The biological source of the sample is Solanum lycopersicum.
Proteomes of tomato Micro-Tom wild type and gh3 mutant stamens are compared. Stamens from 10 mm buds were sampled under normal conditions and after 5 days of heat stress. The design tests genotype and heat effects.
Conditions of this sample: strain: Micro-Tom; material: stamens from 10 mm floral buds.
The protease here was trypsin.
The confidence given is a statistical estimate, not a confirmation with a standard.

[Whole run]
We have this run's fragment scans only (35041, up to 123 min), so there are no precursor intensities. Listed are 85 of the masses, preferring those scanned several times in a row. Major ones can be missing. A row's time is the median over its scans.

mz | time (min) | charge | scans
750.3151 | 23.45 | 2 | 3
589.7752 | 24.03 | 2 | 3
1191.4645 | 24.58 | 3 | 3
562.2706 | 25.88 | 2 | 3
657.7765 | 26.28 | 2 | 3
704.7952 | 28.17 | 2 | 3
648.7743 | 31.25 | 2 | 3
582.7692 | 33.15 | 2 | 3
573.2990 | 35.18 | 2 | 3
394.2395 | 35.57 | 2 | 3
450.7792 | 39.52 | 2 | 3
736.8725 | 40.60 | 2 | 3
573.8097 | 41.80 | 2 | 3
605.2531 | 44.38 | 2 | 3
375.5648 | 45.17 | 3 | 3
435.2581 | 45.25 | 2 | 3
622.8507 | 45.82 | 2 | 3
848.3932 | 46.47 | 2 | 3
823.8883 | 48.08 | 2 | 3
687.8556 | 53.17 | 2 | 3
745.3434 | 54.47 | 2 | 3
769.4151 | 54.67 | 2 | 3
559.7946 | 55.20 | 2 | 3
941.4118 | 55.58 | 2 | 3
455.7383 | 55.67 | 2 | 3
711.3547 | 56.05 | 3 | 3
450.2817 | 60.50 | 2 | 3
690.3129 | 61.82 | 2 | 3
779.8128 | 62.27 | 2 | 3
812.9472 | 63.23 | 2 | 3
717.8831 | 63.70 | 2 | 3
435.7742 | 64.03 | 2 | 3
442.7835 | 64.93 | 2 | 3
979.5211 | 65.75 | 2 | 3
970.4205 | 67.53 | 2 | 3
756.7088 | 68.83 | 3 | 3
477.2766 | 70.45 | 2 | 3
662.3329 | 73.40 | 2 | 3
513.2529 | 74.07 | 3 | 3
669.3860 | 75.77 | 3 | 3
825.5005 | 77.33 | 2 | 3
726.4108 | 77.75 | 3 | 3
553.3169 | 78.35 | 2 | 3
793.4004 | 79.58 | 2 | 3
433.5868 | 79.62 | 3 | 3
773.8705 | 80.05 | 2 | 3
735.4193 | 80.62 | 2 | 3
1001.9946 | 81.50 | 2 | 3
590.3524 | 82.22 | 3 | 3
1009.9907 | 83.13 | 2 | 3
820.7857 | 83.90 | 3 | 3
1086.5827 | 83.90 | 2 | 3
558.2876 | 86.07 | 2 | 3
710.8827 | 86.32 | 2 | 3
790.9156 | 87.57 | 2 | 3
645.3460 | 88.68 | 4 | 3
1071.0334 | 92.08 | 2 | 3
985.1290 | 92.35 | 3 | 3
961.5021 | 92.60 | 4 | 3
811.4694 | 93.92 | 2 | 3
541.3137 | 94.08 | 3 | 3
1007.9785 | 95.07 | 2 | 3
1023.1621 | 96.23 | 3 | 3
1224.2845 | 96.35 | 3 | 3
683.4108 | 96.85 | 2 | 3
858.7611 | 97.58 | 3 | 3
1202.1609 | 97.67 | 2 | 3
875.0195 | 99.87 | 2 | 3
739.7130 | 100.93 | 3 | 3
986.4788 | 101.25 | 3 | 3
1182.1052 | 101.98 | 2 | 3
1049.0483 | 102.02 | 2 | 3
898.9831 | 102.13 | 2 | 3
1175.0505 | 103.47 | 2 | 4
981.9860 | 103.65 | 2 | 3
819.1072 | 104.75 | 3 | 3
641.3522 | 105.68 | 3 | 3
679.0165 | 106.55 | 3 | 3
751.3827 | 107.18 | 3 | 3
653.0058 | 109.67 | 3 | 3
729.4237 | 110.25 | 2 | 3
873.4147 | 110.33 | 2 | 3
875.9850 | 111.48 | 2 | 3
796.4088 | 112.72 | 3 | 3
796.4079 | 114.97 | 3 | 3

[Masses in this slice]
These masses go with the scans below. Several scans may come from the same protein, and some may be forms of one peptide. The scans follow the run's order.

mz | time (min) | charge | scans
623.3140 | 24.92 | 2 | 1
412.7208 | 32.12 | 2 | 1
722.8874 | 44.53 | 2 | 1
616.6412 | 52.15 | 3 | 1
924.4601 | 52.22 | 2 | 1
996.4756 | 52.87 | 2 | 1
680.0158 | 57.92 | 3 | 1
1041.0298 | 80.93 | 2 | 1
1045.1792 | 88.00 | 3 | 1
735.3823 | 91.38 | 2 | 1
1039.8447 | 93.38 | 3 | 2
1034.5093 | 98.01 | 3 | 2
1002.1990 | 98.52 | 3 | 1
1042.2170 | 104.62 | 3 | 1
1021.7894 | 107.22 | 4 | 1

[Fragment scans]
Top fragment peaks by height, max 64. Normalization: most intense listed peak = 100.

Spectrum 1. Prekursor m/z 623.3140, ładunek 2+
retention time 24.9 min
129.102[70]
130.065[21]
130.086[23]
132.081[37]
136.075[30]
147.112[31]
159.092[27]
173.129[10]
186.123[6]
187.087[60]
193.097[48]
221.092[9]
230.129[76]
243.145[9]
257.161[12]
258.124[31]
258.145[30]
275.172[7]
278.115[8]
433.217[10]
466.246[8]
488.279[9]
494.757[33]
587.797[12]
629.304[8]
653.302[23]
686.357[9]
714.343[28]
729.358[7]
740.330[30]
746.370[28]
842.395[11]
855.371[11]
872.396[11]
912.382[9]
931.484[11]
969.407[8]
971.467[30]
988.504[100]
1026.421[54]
Best candidate: AWGGKEENVQK
P(correct): 99%
Protein: Fructose-bisphosphate aldolase (FBA7, A0A3Q7HX95)
Matched peaks:
| m/z | ion |
|---|---|
| 147.11 | y1 |
| 275.17 | y2 |
| 488.28 | y4 |
| 746.37 | y6 |
| 931.48 | y8 |
| 466.25 | y8^2 |
| 988.50 | y9 |
| 494.76 | y9^2 |
| 587.80 | y10^2 |
| 258.12 | b2 |
| 629.30 | b6 |
| 872.40 | b8 |
| 971.47 | b9 |
| 129.10 | y1-18 |
| 130.09 | y1-17 |
| 257.16 | y2-18 |
| 258.15 | y2-17 |
| 740.33 | b7-18 |
| 855.37 | b8-17 |
| 230.13 | a2 |
| 186.12 | internal GK |
| 243.15 | internal GGK |
| 159.09 | immonium W |
Likely co-fragmented peptide: GYGGGDSGYGGGSR [z=2] - b2 221.09, b3 278.12, y5 433.22, y7 653.30, y10 912.38, y11 969.41, y12 1026.42

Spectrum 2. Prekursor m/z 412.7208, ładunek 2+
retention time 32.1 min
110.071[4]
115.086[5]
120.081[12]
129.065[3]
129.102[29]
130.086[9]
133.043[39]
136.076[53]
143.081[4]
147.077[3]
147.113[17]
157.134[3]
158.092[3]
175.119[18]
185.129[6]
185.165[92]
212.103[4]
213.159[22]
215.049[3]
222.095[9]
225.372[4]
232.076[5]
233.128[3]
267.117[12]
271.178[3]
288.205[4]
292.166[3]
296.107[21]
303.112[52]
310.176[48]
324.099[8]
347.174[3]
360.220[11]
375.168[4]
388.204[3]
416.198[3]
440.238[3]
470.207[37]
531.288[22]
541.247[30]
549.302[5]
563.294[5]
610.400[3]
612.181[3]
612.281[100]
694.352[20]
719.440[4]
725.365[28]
Best candidate: VLAAC(+57.02)YK
P(correct): 99%
Protein: Fructose-bisphosphate aldolase (FBA7, A0A3Q7HX95)
Matched peaks:
| m/z | ion |
|---|---|
| 147.11 | y1 |
| 310.18 | y2 |
| 470.21 | y3 |
| 541.25 | y4 |
| 612.28 | y5 |
| 725.37 | y6 |
| 213.16 | b2 |
| 129.10 | y1-18 |
| 130.09 | y1-17 |
| 292.17 | y2-18 |
| 185.17 | a2 |
| 115.09 | internal AA-28 |
| 143.08 | internal AA |
| 157.13 | internal LA-28 |
| 185.13 | internal LA |
| 232.08 | internal AC(+57.02) |
| 296.11 | internal C(+57.02)Y-28 |
| 303.11 | internal AAC(+57.02) |
| 324.10 | internal C(+57.02)Y |
| 416.20 | internal LAAC(+57.02) |
| 133.04 | immonium C(cam) |
| 136.08 | immonium Y |

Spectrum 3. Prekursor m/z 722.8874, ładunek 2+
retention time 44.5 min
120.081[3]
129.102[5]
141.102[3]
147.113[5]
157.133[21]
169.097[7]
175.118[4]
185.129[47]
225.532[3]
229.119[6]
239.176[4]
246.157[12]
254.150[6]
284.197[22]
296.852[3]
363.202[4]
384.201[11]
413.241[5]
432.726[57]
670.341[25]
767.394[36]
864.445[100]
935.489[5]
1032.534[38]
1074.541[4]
Best candidate: AIVEPAPPPPAEEK
P(correct): 99%
Protein: Remorin 1 (rem-1, Q9XEX8)
Matched peaks:
| m/z | ion |
|---|---|
| 147.11 | y1 |
| 670.34 | y6 |
| 767.39 | y7 |
| 384.20 | y7^2 |
| 864.45 | y8 |
| 432.73 | y8^2 |
| 935.49 | y9 |
| 1032.53 | y10 |
| 185.13 | b2 |
| 284.20 | b3 |
| 413.24 | b4 |
| 129.10 | y1-18 |
| 157.13 | a2 |
| 141.10 | internal PA-28 |
| 169.10 | internal PA |
| 229.12 | internal VE |
| 363.20 | internal PAPP |

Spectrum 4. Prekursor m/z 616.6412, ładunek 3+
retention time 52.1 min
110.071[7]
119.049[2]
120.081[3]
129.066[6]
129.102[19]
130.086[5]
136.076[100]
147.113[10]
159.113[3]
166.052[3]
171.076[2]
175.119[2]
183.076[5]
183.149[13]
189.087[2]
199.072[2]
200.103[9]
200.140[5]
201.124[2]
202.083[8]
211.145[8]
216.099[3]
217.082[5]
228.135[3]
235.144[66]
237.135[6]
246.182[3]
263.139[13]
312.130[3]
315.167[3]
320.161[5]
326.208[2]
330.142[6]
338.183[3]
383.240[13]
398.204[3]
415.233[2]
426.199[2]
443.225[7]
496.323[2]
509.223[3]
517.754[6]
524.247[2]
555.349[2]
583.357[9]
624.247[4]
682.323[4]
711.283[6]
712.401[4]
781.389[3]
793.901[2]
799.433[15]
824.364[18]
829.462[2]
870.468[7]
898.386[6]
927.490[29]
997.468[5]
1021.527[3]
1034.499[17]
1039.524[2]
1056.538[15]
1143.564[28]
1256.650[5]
Best candidate: YVGASNLSEGASESLHVK
P(correct): 99%
Protein: Fructose-bisphosphate aldolase (FBA7, A0A3Q7HX95)
Matched peaks:
| m/z | ion |
|---|---|
| 147.11 | y1 |
| 246.18 | y2 |
| 383.24 | y3 |
| 496.32 | y4 |
| 583.36 | y5 |
| 712.40 | y6 |
| 799.43 | y7 |
| 870.47 | y8 |
| 927.49 | y9 |
| 1056.54 | y10 |
| 1143.56 | y11 |
| 1256.65 | y12 |
| 263.14 | b2 |
| 320.16 | b3 |
| 129.10 | y1-18 |
| 130.09 | y1-17 |
| 235.14 | a2 |
| 129.07 | internal GA |
| 189.09 | internal SE-28 |
| 199.07 | internal SE-18 |
| 200.14 | internal NL-28 |
| 201.12 | internal LS |
| 202.08 | internal SN |
| 216.10 | internal GAS |
| 217.08 | internal SE |
| 228.14 | internal NL |
| 237.14 | internal HV |
| 315.17 | internal SNL |
| 330.14 | internal GASN |
| 338.18 | internal SLH |
| 110.07 | immonium H |
| 136.08 | immonium Y |

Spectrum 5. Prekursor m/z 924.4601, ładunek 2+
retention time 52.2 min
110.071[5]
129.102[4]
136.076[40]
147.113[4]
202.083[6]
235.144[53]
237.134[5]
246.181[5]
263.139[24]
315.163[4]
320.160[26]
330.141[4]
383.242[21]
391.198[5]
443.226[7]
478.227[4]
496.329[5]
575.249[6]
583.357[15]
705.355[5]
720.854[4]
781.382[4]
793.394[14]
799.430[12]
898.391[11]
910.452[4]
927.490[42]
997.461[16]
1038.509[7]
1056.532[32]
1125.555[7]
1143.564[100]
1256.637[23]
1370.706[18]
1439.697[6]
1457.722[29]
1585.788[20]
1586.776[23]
Same neutral mass as scan 4, at another charge and at about the same time. Shared peaks include that scan's y3, y4, y5, y7, y9, y10, y11 and y12.
Best candidate: YVGASNLSEGASESLHVK
P(correct): 99%
Protein: Fructose-bisphosphate aldolase (FBA7, A0A3Q7HX95)
Matched peaks:
| m/z | ion |
|---|---|
| 147.11 | y1 |
| 246.18 | y2 |
| 383.24 | y3 |
| 496.33 | y4 |
| 583.36 | y5 |
| 799.43 | y7 |
| 927.49 | y9 |
| 1056.53 | y10 |
| 1143.56 | y11 |
| 1256.64 | y12 |
| 1457.72 | y14 |
| 1585.79 | y16 |
| 793.39 | y16^2 |
| 263.14 | b2 |
| 320.16 | b3 |
| 391.20 | b4 |
| 478.23 | b5 |
| 705.36 | b7 |
| 129.10 | y1-18 |
| 1125.56 | y11-18 |
| 720.85 | y14-17^2 |
| 575.25 | b6-17 |
| 235.14 | a2 |
| 202.08 | internal SN |
| 237.13 | internal HV |
| 330.14 | internal GASN |
| 110.07 | immonium H |
| 136.08 | immonium Y |

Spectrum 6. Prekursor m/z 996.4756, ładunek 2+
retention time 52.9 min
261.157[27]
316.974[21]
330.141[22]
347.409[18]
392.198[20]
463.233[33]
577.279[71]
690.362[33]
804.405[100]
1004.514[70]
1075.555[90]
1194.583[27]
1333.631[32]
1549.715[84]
Best candidate: LSGGQSEEEATVNLNAMNK
P(correct): 90%
Protein: Fructose-bisphosphate aldolase (FBA7, A0A3Q7HX95)
Matched peaks:
| m/z | ion |
|---|---|
| 261.16 | y2 |
| 392.20 | y3 |
| 463.23 | y4 |
| 577.28 | y5 |
| 690.36 | y6 |
| 804.41 | y7 |
| 1004.51 | y9 |
| 1075.56 | y10 |
| 1333.63 | y12 |
| 1549.72 | y14 |
| 330.14 | internal SGGQ |

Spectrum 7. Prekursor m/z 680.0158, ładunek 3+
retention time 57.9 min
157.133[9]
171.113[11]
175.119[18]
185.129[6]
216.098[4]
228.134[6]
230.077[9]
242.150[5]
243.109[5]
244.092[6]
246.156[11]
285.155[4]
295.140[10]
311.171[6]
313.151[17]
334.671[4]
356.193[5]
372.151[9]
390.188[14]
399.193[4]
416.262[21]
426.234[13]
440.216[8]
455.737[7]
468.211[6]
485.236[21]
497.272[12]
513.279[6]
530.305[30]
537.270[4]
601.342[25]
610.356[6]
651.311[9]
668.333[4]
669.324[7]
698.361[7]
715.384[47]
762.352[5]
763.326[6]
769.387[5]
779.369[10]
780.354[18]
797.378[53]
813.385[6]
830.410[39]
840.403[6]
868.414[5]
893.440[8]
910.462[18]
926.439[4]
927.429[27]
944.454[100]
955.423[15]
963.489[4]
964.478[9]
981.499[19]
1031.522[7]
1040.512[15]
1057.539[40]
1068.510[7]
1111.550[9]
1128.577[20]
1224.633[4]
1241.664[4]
Best candidate: IGANEPSQLAINDNANGLAR
P(correct): 99%
Protein: Fructose-bisphosphate aldolase (FBA7, A0A3Q7HX95)
Matched peaks:
| m/z | ion |
|---|---|
| 175.12 | y1 |
| 246.16 | y2 |
| 416.26 | y4 |
| 530.31 | y5 |
| 601.34 | y6 |
| 715.38 | y7 |
| 830.41 | y8 |
| 944.45 | y9 |
| 1057.54 | y10 |
| 1128.58 | y11 |
| 1241.66 | y12 |
| 171.11 | b2 |
| 242.15 | b3 |
| 356.19 | b4 |
| 485.24 | b5 |
| 669.32 | b7 |
| 797.38 | b8 |
| 910.46 | b9 |
| 981.50 | b10 |
| 513.28 | y5-17 |
| 698.36 | y7-17 |
| 813.39 | y8-17 |
| 926.44 | y9-18 |
| 927.43 | y9-17 |
| 1040.51 | y10-17 |
| 1111.55 | y11-17 |
| 1224.63 | y12-17 |
| 468.21 | b5-17 |
| 651.31 | b7-18 |
| 779.37 | b8-18 |
| 780.35 | b8-17 |
| 893.44 | b9-17 |
| 963.49 | b10-18 |
| 964.48 | b10-17 |
| 769.39 | a8 |
| 157.13 | internal LA-28 |
| 185.13 | internal LA |
| 216.10 | internal SQ |
| 228.13 | internal IN |
| 230.08 | internal ND |
| 243.11 | internal GAN |
| 244.09 | internal NE |
| 285.16 | internal NGL |
| 295.14 | internal PSQ-18 |
| 313.15 | internal PSQ |
| 372.15 | internal GANE |
| 426.23 | internal PSQL |
| 497.27 | internal PSQLA |
| 610.36 | internal PSQLAI |

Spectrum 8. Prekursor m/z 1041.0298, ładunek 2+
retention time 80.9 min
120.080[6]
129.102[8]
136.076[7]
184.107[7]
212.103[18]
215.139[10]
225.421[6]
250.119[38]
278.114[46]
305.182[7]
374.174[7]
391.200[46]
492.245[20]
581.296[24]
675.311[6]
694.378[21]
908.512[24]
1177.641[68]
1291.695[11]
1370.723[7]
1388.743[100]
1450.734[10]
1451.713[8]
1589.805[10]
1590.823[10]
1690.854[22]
Best candidate: NYLTSNPNPTATILFEGTK
P(correct): 99%
Protein: Uncharacterized protein (A0A3Q7FGM4)
Matched peaks:
| m/z | ion |
|---|---|
| 305.18 | y3 |
| 581.30 | y5 |
| 694.38 | y6 |
| 908.51 | y8 |
| 1177.64 | y11 |
| 1291.70 | y12 |
| 1388.74 | y13 |
| 1589.81 | y15 |
| 1690.85 | y16 |
| 278.11 | b2 |
| 391.20 | b3 |
| 492.25 | b4 |
| 129.10 | y1-18 |
| 1370.72 | y13-18 |
| 374.17 | b3-17 |
| 675.31 | b6-18 |
| 250.12 | a2 |
| 184.11 | internal NP-28 |
| 212.10 | internal NP |
| 215.14 | internal LT |
| 120.08 | immonium F |
| 136.08 | immonium Y |

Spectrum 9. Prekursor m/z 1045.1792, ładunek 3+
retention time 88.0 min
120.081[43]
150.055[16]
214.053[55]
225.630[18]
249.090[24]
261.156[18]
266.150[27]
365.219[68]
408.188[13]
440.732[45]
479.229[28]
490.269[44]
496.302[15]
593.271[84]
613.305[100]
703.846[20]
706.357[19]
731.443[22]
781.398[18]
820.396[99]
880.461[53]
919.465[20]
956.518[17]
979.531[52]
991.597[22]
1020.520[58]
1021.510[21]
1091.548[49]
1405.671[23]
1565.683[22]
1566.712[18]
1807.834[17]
Best candidate: TM(+15.99)PPAVPAVVFLSGGQSEEEATVNLNAM(+15.99)NK
P(correct): 99%
Protein: Fructose-bisphosphate aldolase (FBA7, A0A3Q7HX95)
Matched peaks:
| m/z | ion |
|---|---|
| 261.16 | y2 |
| 408.19 | y3 |
| 479.23 | y4 |
| 593.27 | y5 |
| 706.36 | y6 |
| 820.40 | y7 |
| 919.47 | y8 |
| 1020.52 | y9 |
| 1091.55 | y10 |
| 1565.68 | y14 |
| 1807.83 | y17 |
| 249.09 | b2 |
| 613.31 | b6 |
| 781.40 | b8 |
| 880.46 | b9 |
| 979.53 | b10 |
| 956.52 | y9-64 |
| 266.15 | internal PPA |
| 365.22 | internal PPAV |
| 120.08 | immonium F |

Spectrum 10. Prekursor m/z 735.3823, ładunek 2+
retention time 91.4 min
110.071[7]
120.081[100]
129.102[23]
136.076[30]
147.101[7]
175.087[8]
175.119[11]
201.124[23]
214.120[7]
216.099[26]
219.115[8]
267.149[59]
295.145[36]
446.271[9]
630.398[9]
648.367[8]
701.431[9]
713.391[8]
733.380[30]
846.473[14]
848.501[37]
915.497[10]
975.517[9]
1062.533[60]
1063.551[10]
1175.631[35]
Best candidate: FFISELSELTQR
P(correct): 99%
Protein: HECT-type E3 ubiquitin transferase (A0A3Q7HIV4)
Matched peaks:
| m/z | ion |
|---|---|
| 175.12 | y1 |
| 733.38 | y6 |
| 846.47 | y7 |
| 975.52 | y8 |
| 1062.53 | y9 |
| 1175.63 | y10 |
| 295.15 | b2 |
| 267.15 | a2 |
| 201.12 | internal IS |
| 120.08 | immonium F |
Likely co-fragmented peptide: KDEQLVISNNNVFAALGTLR [z=3] - y4 446.27, y6 630.40, y7 701.43, b6 713.39, y8 848.50

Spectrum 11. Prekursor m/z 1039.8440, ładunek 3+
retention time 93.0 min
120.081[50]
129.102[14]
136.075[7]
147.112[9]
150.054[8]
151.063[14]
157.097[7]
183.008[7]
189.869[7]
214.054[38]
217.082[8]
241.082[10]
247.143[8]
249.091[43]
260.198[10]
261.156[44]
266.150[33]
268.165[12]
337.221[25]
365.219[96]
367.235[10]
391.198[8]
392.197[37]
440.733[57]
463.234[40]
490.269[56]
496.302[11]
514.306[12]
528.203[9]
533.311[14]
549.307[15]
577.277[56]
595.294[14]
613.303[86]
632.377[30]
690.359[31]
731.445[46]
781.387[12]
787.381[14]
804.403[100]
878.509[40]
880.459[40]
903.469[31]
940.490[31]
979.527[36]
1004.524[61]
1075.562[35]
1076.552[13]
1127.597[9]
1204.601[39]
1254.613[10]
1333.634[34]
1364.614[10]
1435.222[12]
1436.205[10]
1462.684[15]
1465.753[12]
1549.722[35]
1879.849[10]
Against scan 9, this peptide measures about 16.01 Da lighter. Shared peaks include that scan's b2, b6, b8, b9, b10 and y2. Moved by the same mass: scan 9's y4 to 463.23, y5 to 577.28, y6 to 690.36, y7 to 804.40, y8 to 903.47.
Best candidate: TM(+15.99)PPAVPAVVFLSGGQSEEEATVNLNAMNK
P(correct): 99%
Protein: Fructose-bisphosphate aldolase (FBA7, A0A3Q7HX95)
Matched peaks:
| m/z | ion |
|---|---|
| 147.11 | y1 |
| 261.16 | y2 |
| 392.20 | y3 |
| 463.23 | y4 |
| 577.28 | y5 |
| 690.36 | y6 |
| 804.40 | y7 |
| 903.47 | y8 |
| 1004.52 | y9 |
| 1075.56 | y10 |
| 1204.60 | y11 |
| 1333.63 | y12 |
| 1462.68 | y13 |
| 1549.72 | y14 |
| 1435.22 | y28^2 |
| 249.09 | b2 |
| 613.30 | b6 |
| 781.39 | b8 |
| 880.46 | b9 |
| 979.53 | b10 |
| 129.10 | y1-18 |
| 787.38 | y7-17 |
| 549.31 | b6-64 |
| 595.29 | b6-18 |
| 217.08 | internal SE |
| 247.14 | internal VF |
| 266.15 | internal PPA |
| 268.17 | internal PAV |
| 365.22 | internal PPAV |
| 367.24 | internal VPAV |
| 514.31 | internal PAVVF |
| 533.31 | internal PPAVPA |
| 120.08 | immonium F |

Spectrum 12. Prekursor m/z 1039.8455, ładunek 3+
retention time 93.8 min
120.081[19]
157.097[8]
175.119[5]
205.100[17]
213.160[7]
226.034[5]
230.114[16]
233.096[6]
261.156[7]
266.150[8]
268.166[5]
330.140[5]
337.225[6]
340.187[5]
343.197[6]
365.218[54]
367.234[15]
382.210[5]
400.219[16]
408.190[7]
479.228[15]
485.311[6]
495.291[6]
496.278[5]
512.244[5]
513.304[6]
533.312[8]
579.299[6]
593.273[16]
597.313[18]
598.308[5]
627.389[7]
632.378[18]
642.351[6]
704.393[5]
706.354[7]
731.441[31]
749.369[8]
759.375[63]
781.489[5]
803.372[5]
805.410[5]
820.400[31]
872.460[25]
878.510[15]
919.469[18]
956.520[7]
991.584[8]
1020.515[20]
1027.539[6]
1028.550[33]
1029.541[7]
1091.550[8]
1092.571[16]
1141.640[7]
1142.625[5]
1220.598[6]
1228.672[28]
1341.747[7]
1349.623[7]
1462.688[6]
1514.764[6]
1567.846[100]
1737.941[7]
Against scan 9, the neutral mass is about 16.00 Da lighter. The peaks in common include that scan's y3, y4, y5, y6, y7, y8, y9 and y10. Shifted by that mass: scan 9's b2 to 233.10, b6 to 597.31.
Best candidate: TMPPAVPAVVFLSGGQSEEEATVNLNAM(+15.99)NK
P(correct): 90%
Protein: Fructose-bisphosphate aldolase (FBA7, A0A3Q7HX95)
Matched peaks:
| m/z | ion |
|---|---|
| 261.16 | y2 |
| 408.19 | y3 |
| 479.23 | y4 |
| 593.27 | y5 |
| 706.35 | y6 |
| 820.40 | y7 |
| 919.47 | y8 |
| 1020.52 | y9 |
| 1091.55 | y10 |
| 1220.60 | y11 |
| 1349.62 | y12 |
| 233.10 | b2 |
| 597.31 | b6 |
| 803.37 | y7-17 |
| 956.52 | y9-64 |
| 579.30 | b6-18 |
| 205.10 | a2 |
| 266.15 | internal PPA |
| 268.17 | internal PAV |
| 330.14 | internal SGGQ |
| 365.22 | internal PPAV |
| 367.23 | internal VPAV |
| 533.31 | internal PPAVPA |
| 627.39 | internal PAVVFL |
| 120.08 | immonium F |
Likely co-fragmented peptide: TQLGLPELSLGVLPGSGGTQR [z=2] - y1 175.12, b2 230.11, b3 343.20, b4 400.22, b5 513.30, y8 759.38, y9 872.46, y11 1028.55, y12 1141.64, y13 1228.67, y14 1341.75, y16 1567.85, y18 1737.94

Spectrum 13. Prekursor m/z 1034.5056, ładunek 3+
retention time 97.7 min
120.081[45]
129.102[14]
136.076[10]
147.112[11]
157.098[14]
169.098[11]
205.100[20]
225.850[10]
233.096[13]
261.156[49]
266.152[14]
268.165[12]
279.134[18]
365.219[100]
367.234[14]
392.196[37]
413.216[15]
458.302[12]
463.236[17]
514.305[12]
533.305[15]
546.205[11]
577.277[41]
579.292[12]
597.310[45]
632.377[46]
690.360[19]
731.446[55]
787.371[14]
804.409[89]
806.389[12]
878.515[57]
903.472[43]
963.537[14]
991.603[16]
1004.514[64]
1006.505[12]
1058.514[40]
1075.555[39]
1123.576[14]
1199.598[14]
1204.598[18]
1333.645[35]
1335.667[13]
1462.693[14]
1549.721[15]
Compared with scan 11, this peptide measures about 16.02 Da lighter. The peaks in common include scan 11's y7, y8, y9, y10, y11, y12, y13 and y14.
Best candidate: TMPPAVPAVVFLSGGQSEEEATVNLNAMNK
P(correct): 90%
Protein: Fructose-bisphosphate aldolase (FBA7, A0A3Q7HX95)
Matched peaks:
| m/z | ion |
|---|---|
| 147.11 | y1 |
| 261.16 | y2 |
| 392.20 | y3 |
| 463.24 | y4 |
| 577.28 | y5 |
| 690.36 | y6 |
| 804.41 | y7 |
| 903.47 | y8 |
| 1004.51 | y9 |
| 1075.56 | y10 |
| 1204.60 | y11 |
| 1333.65 | y12 |
| 1462.69 | y13 |
| 1549.72 | y14 |
| 233.10 | b2 |
| 597.31 | b6 |
| 963.54 | b10 |
| 129.10 | y1-18 |
| 787.37 | y7-17 |
| 579.29 | b6-18 |
| 205.10 | a2 |
| 169.10 | internal PA |
| 266.15 | internal PPA |
| 268.17 | internal PAV |
| 365.22 | internal PPAV |
| 367.23 | internal VPAV |
| 413.22 | internal NLNA |
| 514.31 | internal PAVVF |
| 120.08 | immonium F |

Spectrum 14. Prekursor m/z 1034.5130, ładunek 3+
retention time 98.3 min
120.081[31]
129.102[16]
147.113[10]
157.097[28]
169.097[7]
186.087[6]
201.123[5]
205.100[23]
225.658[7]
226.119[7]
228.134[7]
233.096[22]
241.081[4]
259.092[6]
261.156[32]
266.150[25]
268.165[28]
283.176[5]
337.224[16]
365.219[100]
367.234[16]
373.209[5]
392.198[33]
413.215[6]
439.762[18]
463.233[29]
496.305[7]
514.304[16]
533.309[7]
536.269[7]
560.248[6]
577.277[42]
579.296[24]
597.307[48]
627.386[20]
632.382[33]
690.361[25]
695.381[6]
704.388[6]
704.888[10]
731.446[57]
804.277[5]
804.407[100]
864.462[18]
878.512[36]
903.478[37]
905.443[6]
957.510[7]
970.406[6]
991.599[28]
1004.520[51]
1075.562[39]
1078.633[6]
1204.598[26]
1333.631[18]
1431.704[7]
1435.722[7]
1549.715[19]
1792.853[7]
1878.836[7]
Same precursor as scan 13. Shared peaks include scan 13's y6, y7, y8, y9, y10, y11, y12 and y14.
Best candidate: TMPPAVPAVVFLSGGQSEEEATVNLNAMNK
P(correct): 99%
Protein: Fructose-bisphosphate aldolase (FBA7, A0A3Q7HX95)
Matched peaks:
| m/z | ion |
|---|---|
| 147.11 | y1 |
| 261.16 | y2 |
| 392.20 | y3 |
| 463.23 | y4 |
| 577.28 | y5 |
| 690.36 | y6 |
| 804.41 | y7 |
| 903.48 | y8 |
| 1004.52 | y9 |
| 1075.56 | y10 |
| 1204.60 | y11 |
| 1333.63 | y12 |
| 1549.72 | y14 |
| 1878.84 | y18 |
| 233.10 | b2 |
| 597.31 | b6 |
| 864.46 | b9 |
| 129.10 | y1-18 |
| 560.25 | y5-17 |
| 579.30 | b6-18 |
| 205.10 | a2 |
| 169.10 | internal PA |
| 186.09 | internal GQ |
| 201.12 | internal LS |
| 228.13 | internal NL |
| 241.08 | internal EE-18 |
| 259.09 | internal EE |
| 266.15 | internal PPA |
| 268.17 | internal PAV |
| 365.22 | internal PPAV |
| 367.23 | internal VPAV |
| 413.22 | internal NLNA |
| 514.30 | internal PAVVF |
| 533.31 | internal PPAVPA |
| 627.39 | internal PAVVFL |
| 120.08 | immonium F |

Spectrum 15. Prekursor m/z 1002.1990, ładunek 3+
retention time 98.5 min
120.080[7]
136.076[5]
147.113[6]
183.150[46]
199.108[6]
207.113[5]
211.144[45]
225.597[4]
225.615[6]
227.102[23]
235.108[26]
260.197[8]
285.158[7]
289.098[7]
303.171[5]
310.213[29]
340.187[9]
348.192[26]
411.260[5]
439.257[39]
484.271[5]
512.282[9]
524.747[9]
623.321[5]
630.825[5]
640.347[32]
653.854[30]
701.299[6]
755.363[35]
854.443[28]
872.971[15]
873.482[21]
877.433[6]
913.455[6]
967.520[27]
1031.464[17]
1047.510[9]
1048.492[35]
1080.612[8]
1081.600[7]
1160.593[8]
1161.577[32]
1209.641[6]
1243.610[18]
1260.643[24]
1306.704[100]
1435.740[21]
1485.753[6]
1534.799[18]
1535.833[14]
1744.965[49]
Best candidate: YAIIC(+57.02)QQNGLVPIVEPEILVDGAHDIK
P(correct): 99%
Protein: Fructose-bisphosphate aldolase (FBA7, A0A3Q7HX95)
Matched peaks:
| m/z | ion |
|---|---|
| 147.11 | y1 |
| 260.20 | y2 |
| 512.28 | y4 |
| 640.35 | y6 |
| 755.36 | y7 |
| 854.44 | y8 |
| 967.52 | y9 |
| 484.27 | y9^2 |
| 1080.61 | y10 |
| 1209.64 | y11 |
| 1306.70 | y12 |
| 653.85 | y12^2 |
| 1435.74 | y13 |
| 1534.80 | y14 |
| 1744.97 | y16 |
| 872.97 | y16^2 |
| 235.11 | b2 |
| 348.19 | b3 |
| 877.43 | b7 |
| 1048.49 | b9 |
| 1161.58 | b10 |
| 1260.64 | b11 |
| 623.32 | y6-17 |
| 1031.46 | b9-17 |
| 1243.61 | b11-17 |
| 207.11 | a2 |
| 183.15 | internal PI-28 |
| 199.11 | internal EP-28 |
| 211.14 | internal PI |
| 227.10 | internal EP |
| 285.16 | internal NGL |
| 289.10 | internal C(+57.02)Q |
| 310.21 | internal LVP |
| 340.19 | internal PEI |
| 439.26 | internal PIVE |
| 136.08 | immonium Y |

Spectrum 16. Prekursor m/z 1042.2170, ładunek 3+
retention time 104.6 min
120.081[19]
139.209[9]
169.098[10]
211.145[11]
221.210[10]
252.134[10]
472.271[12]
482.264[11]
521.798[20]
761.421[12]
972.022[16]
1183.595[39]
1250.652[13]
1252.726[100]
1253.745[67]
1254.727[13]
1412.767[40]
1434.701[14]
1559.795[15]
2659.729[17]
Best candidate: LGTDIGIQGNVDPATLFC(+57.02)PLPALTDEIKR
P(correct): 60%
Protein: Uroporphyrinogen decarboxylase (LOC101260578, A0A3Q7IBR0), if the peptide is right
Matched peaks:
| m/z | ion |
|---|---|
| 761.42 | y6 |
| 521.80 | y9^2 |
| 1252.73 | y11 |
| 1412.77 | y12 |
| 1559.80 | y13 |
| 1183.60 | b12 |
| 482.26 | b5-18 |
| 1434.70 | b15-18 |
| 169.10 | internal PA |
| 211.15 | internal PL |
| 120.08 | immonium F |

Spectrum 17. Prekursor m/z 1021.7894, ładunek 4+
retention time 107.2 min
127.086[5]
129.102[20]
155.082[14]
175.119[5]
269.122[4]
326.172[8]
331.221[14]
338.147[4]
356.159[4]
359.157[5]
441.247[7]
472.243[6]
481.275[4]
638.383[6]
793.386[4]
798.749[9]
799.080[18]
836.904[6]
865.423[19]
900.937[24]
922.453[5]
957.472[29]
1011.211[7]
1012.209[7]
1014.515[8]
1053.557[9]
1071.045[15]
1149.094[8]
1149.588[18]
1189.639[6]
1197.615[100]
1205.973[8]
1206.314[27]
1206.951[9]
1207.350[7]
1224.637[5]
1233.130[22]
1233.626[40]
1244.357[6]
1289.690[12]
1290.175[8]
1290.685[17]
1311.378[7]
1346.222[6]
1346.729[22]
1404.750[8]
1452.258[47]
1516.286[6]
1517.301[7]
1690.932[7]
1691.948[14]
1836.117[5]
Best candidate: GPNSITQEILKPDIIAPGVNILAGWTGAAGPTGLAEDDRR
P(correct): 90%
Protein: Uncharacterized protein (A0A3Q7FGM4)
Matched peaks:
| m/z | ion |
|---|---|
| 175.12 | y1 |
| 331.22 | y2 |
| 836.90 | y16^2 |
| 865.42 | y17^2 |
| 900.94 | y18^2 |
| 957.47 | y19^2 |
| 1071.05 | y21^2 |
| 1149.09 | y23^2 |
| 1197.62 | y24^2 |
| 798.75 | y24^3 |
| 1233.13 | y25^2 |
| 1289.69 | y26^2 |
| 1346.22 | y27^2 |
| 1452.26 | y29^2 |
| 1516.29 | y30^2 |
| 1011.21 | y30^3 |
| 1205.97 | y35^3 |
| 155.08 | b2 |
| 269.12 | b3 |
| 356.16 | b4 |
| 1053.56 | b10 |
| 1690.93 | b16 |
| 1014.52 | y9-18 |
| 1224.64 | y25-17^2 |
| 338.15 | b4-18 |
| 922.45 | b9-18 |
| 127.09 | a2 |
| 326.17 | internal PDI |
| 359.16 | internal TQE |
| 472.24 | internal ITQE |
| 481.28 | internal PGVNI |
| 799.08 | y24^3+i |
| 1149.59 | y23^2+i |
| 1206.31 | y35^3+i |
| 1233.63 | y25^2+i |
| 1691.95 | b16+i |

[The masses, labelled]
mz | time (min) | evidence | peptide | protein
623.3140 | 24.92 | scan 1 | AWGGKEENVQK | FBA7
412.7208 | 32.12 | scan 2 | VLAAC(+57.02)YK | FBA7
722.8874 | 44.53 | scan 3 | AIVEPAPPPPAEEK | rem-1
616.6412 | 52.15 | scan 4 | YVGASNLSEGASESLHVK | FBA7
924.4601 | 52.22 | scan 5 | YVGASNLSEGASESLHVK | FBA7
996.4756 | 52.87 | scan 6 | LSGGQSEEEATVNLNAMNK | FBA7
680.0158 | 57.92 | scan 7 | IGANEPSQLAINDNANGLAR | FBA7
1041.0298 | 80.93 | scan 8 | NYLTSNPNPTATILFEGTK | Uncharacterized protein (A0A3Q7FGM4)
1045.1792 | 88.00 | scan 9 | TM(+15.99)PPAVPAVVFLSGGQSEEEATVNLNAM(+15.99)NK | FBA7
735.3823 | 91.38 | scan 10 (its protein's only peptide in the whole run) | FFISELSELTQR | HECT-type E3 ubiquitin transferase (A0A3Q7HIV4) (rests on one peptide)
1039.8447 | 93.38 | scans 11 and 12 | TM(+15.99)PPAVPAVVFLSGGQSEEEATVNLNAMNK | FBA7
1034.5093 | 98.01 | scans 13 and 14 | TMPPAVPAVVFLSGGQSEEEATVNLNAMNK | FBA7
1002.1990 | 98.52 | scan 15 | YAIIC(+57.02)QQNGLVPIVEPEILVDGAHDIK | FBA7
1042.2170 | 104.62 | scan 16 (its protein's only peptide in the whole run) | LGTDIGIQGNVDPATLFC(+57.02)PLPALTDEIKR (uncertain) | Uroporphyrinogen decarboxylase (A0A3Q7IBR0), if the peptide is right (rests on one peptide)
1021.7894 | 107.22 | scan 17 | GPNSITQEILKPDIIAPGVNILAGWTGAAGPTGLAEDDRR | Uncharacterized protein (A0A3Q7FGM4)

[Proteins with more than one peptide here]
- Scans 1, 2, 4, 5, 6, 7, 9, 11, 12, 13, 14 and 15: 7 peptides of Fructose-bisphosphate aldolase (FBA7, A0A3Q7HX95). These scans cover residues 149-195, 204-210, 254-283, 307-317 and 337-354 of its 358 residues.
- Scans 8 and 17: 2 peptides of Uncharacterized protein (A0A3Q7FGM4). These scans cover residues 465-483 and 499-538 of its 636 residues.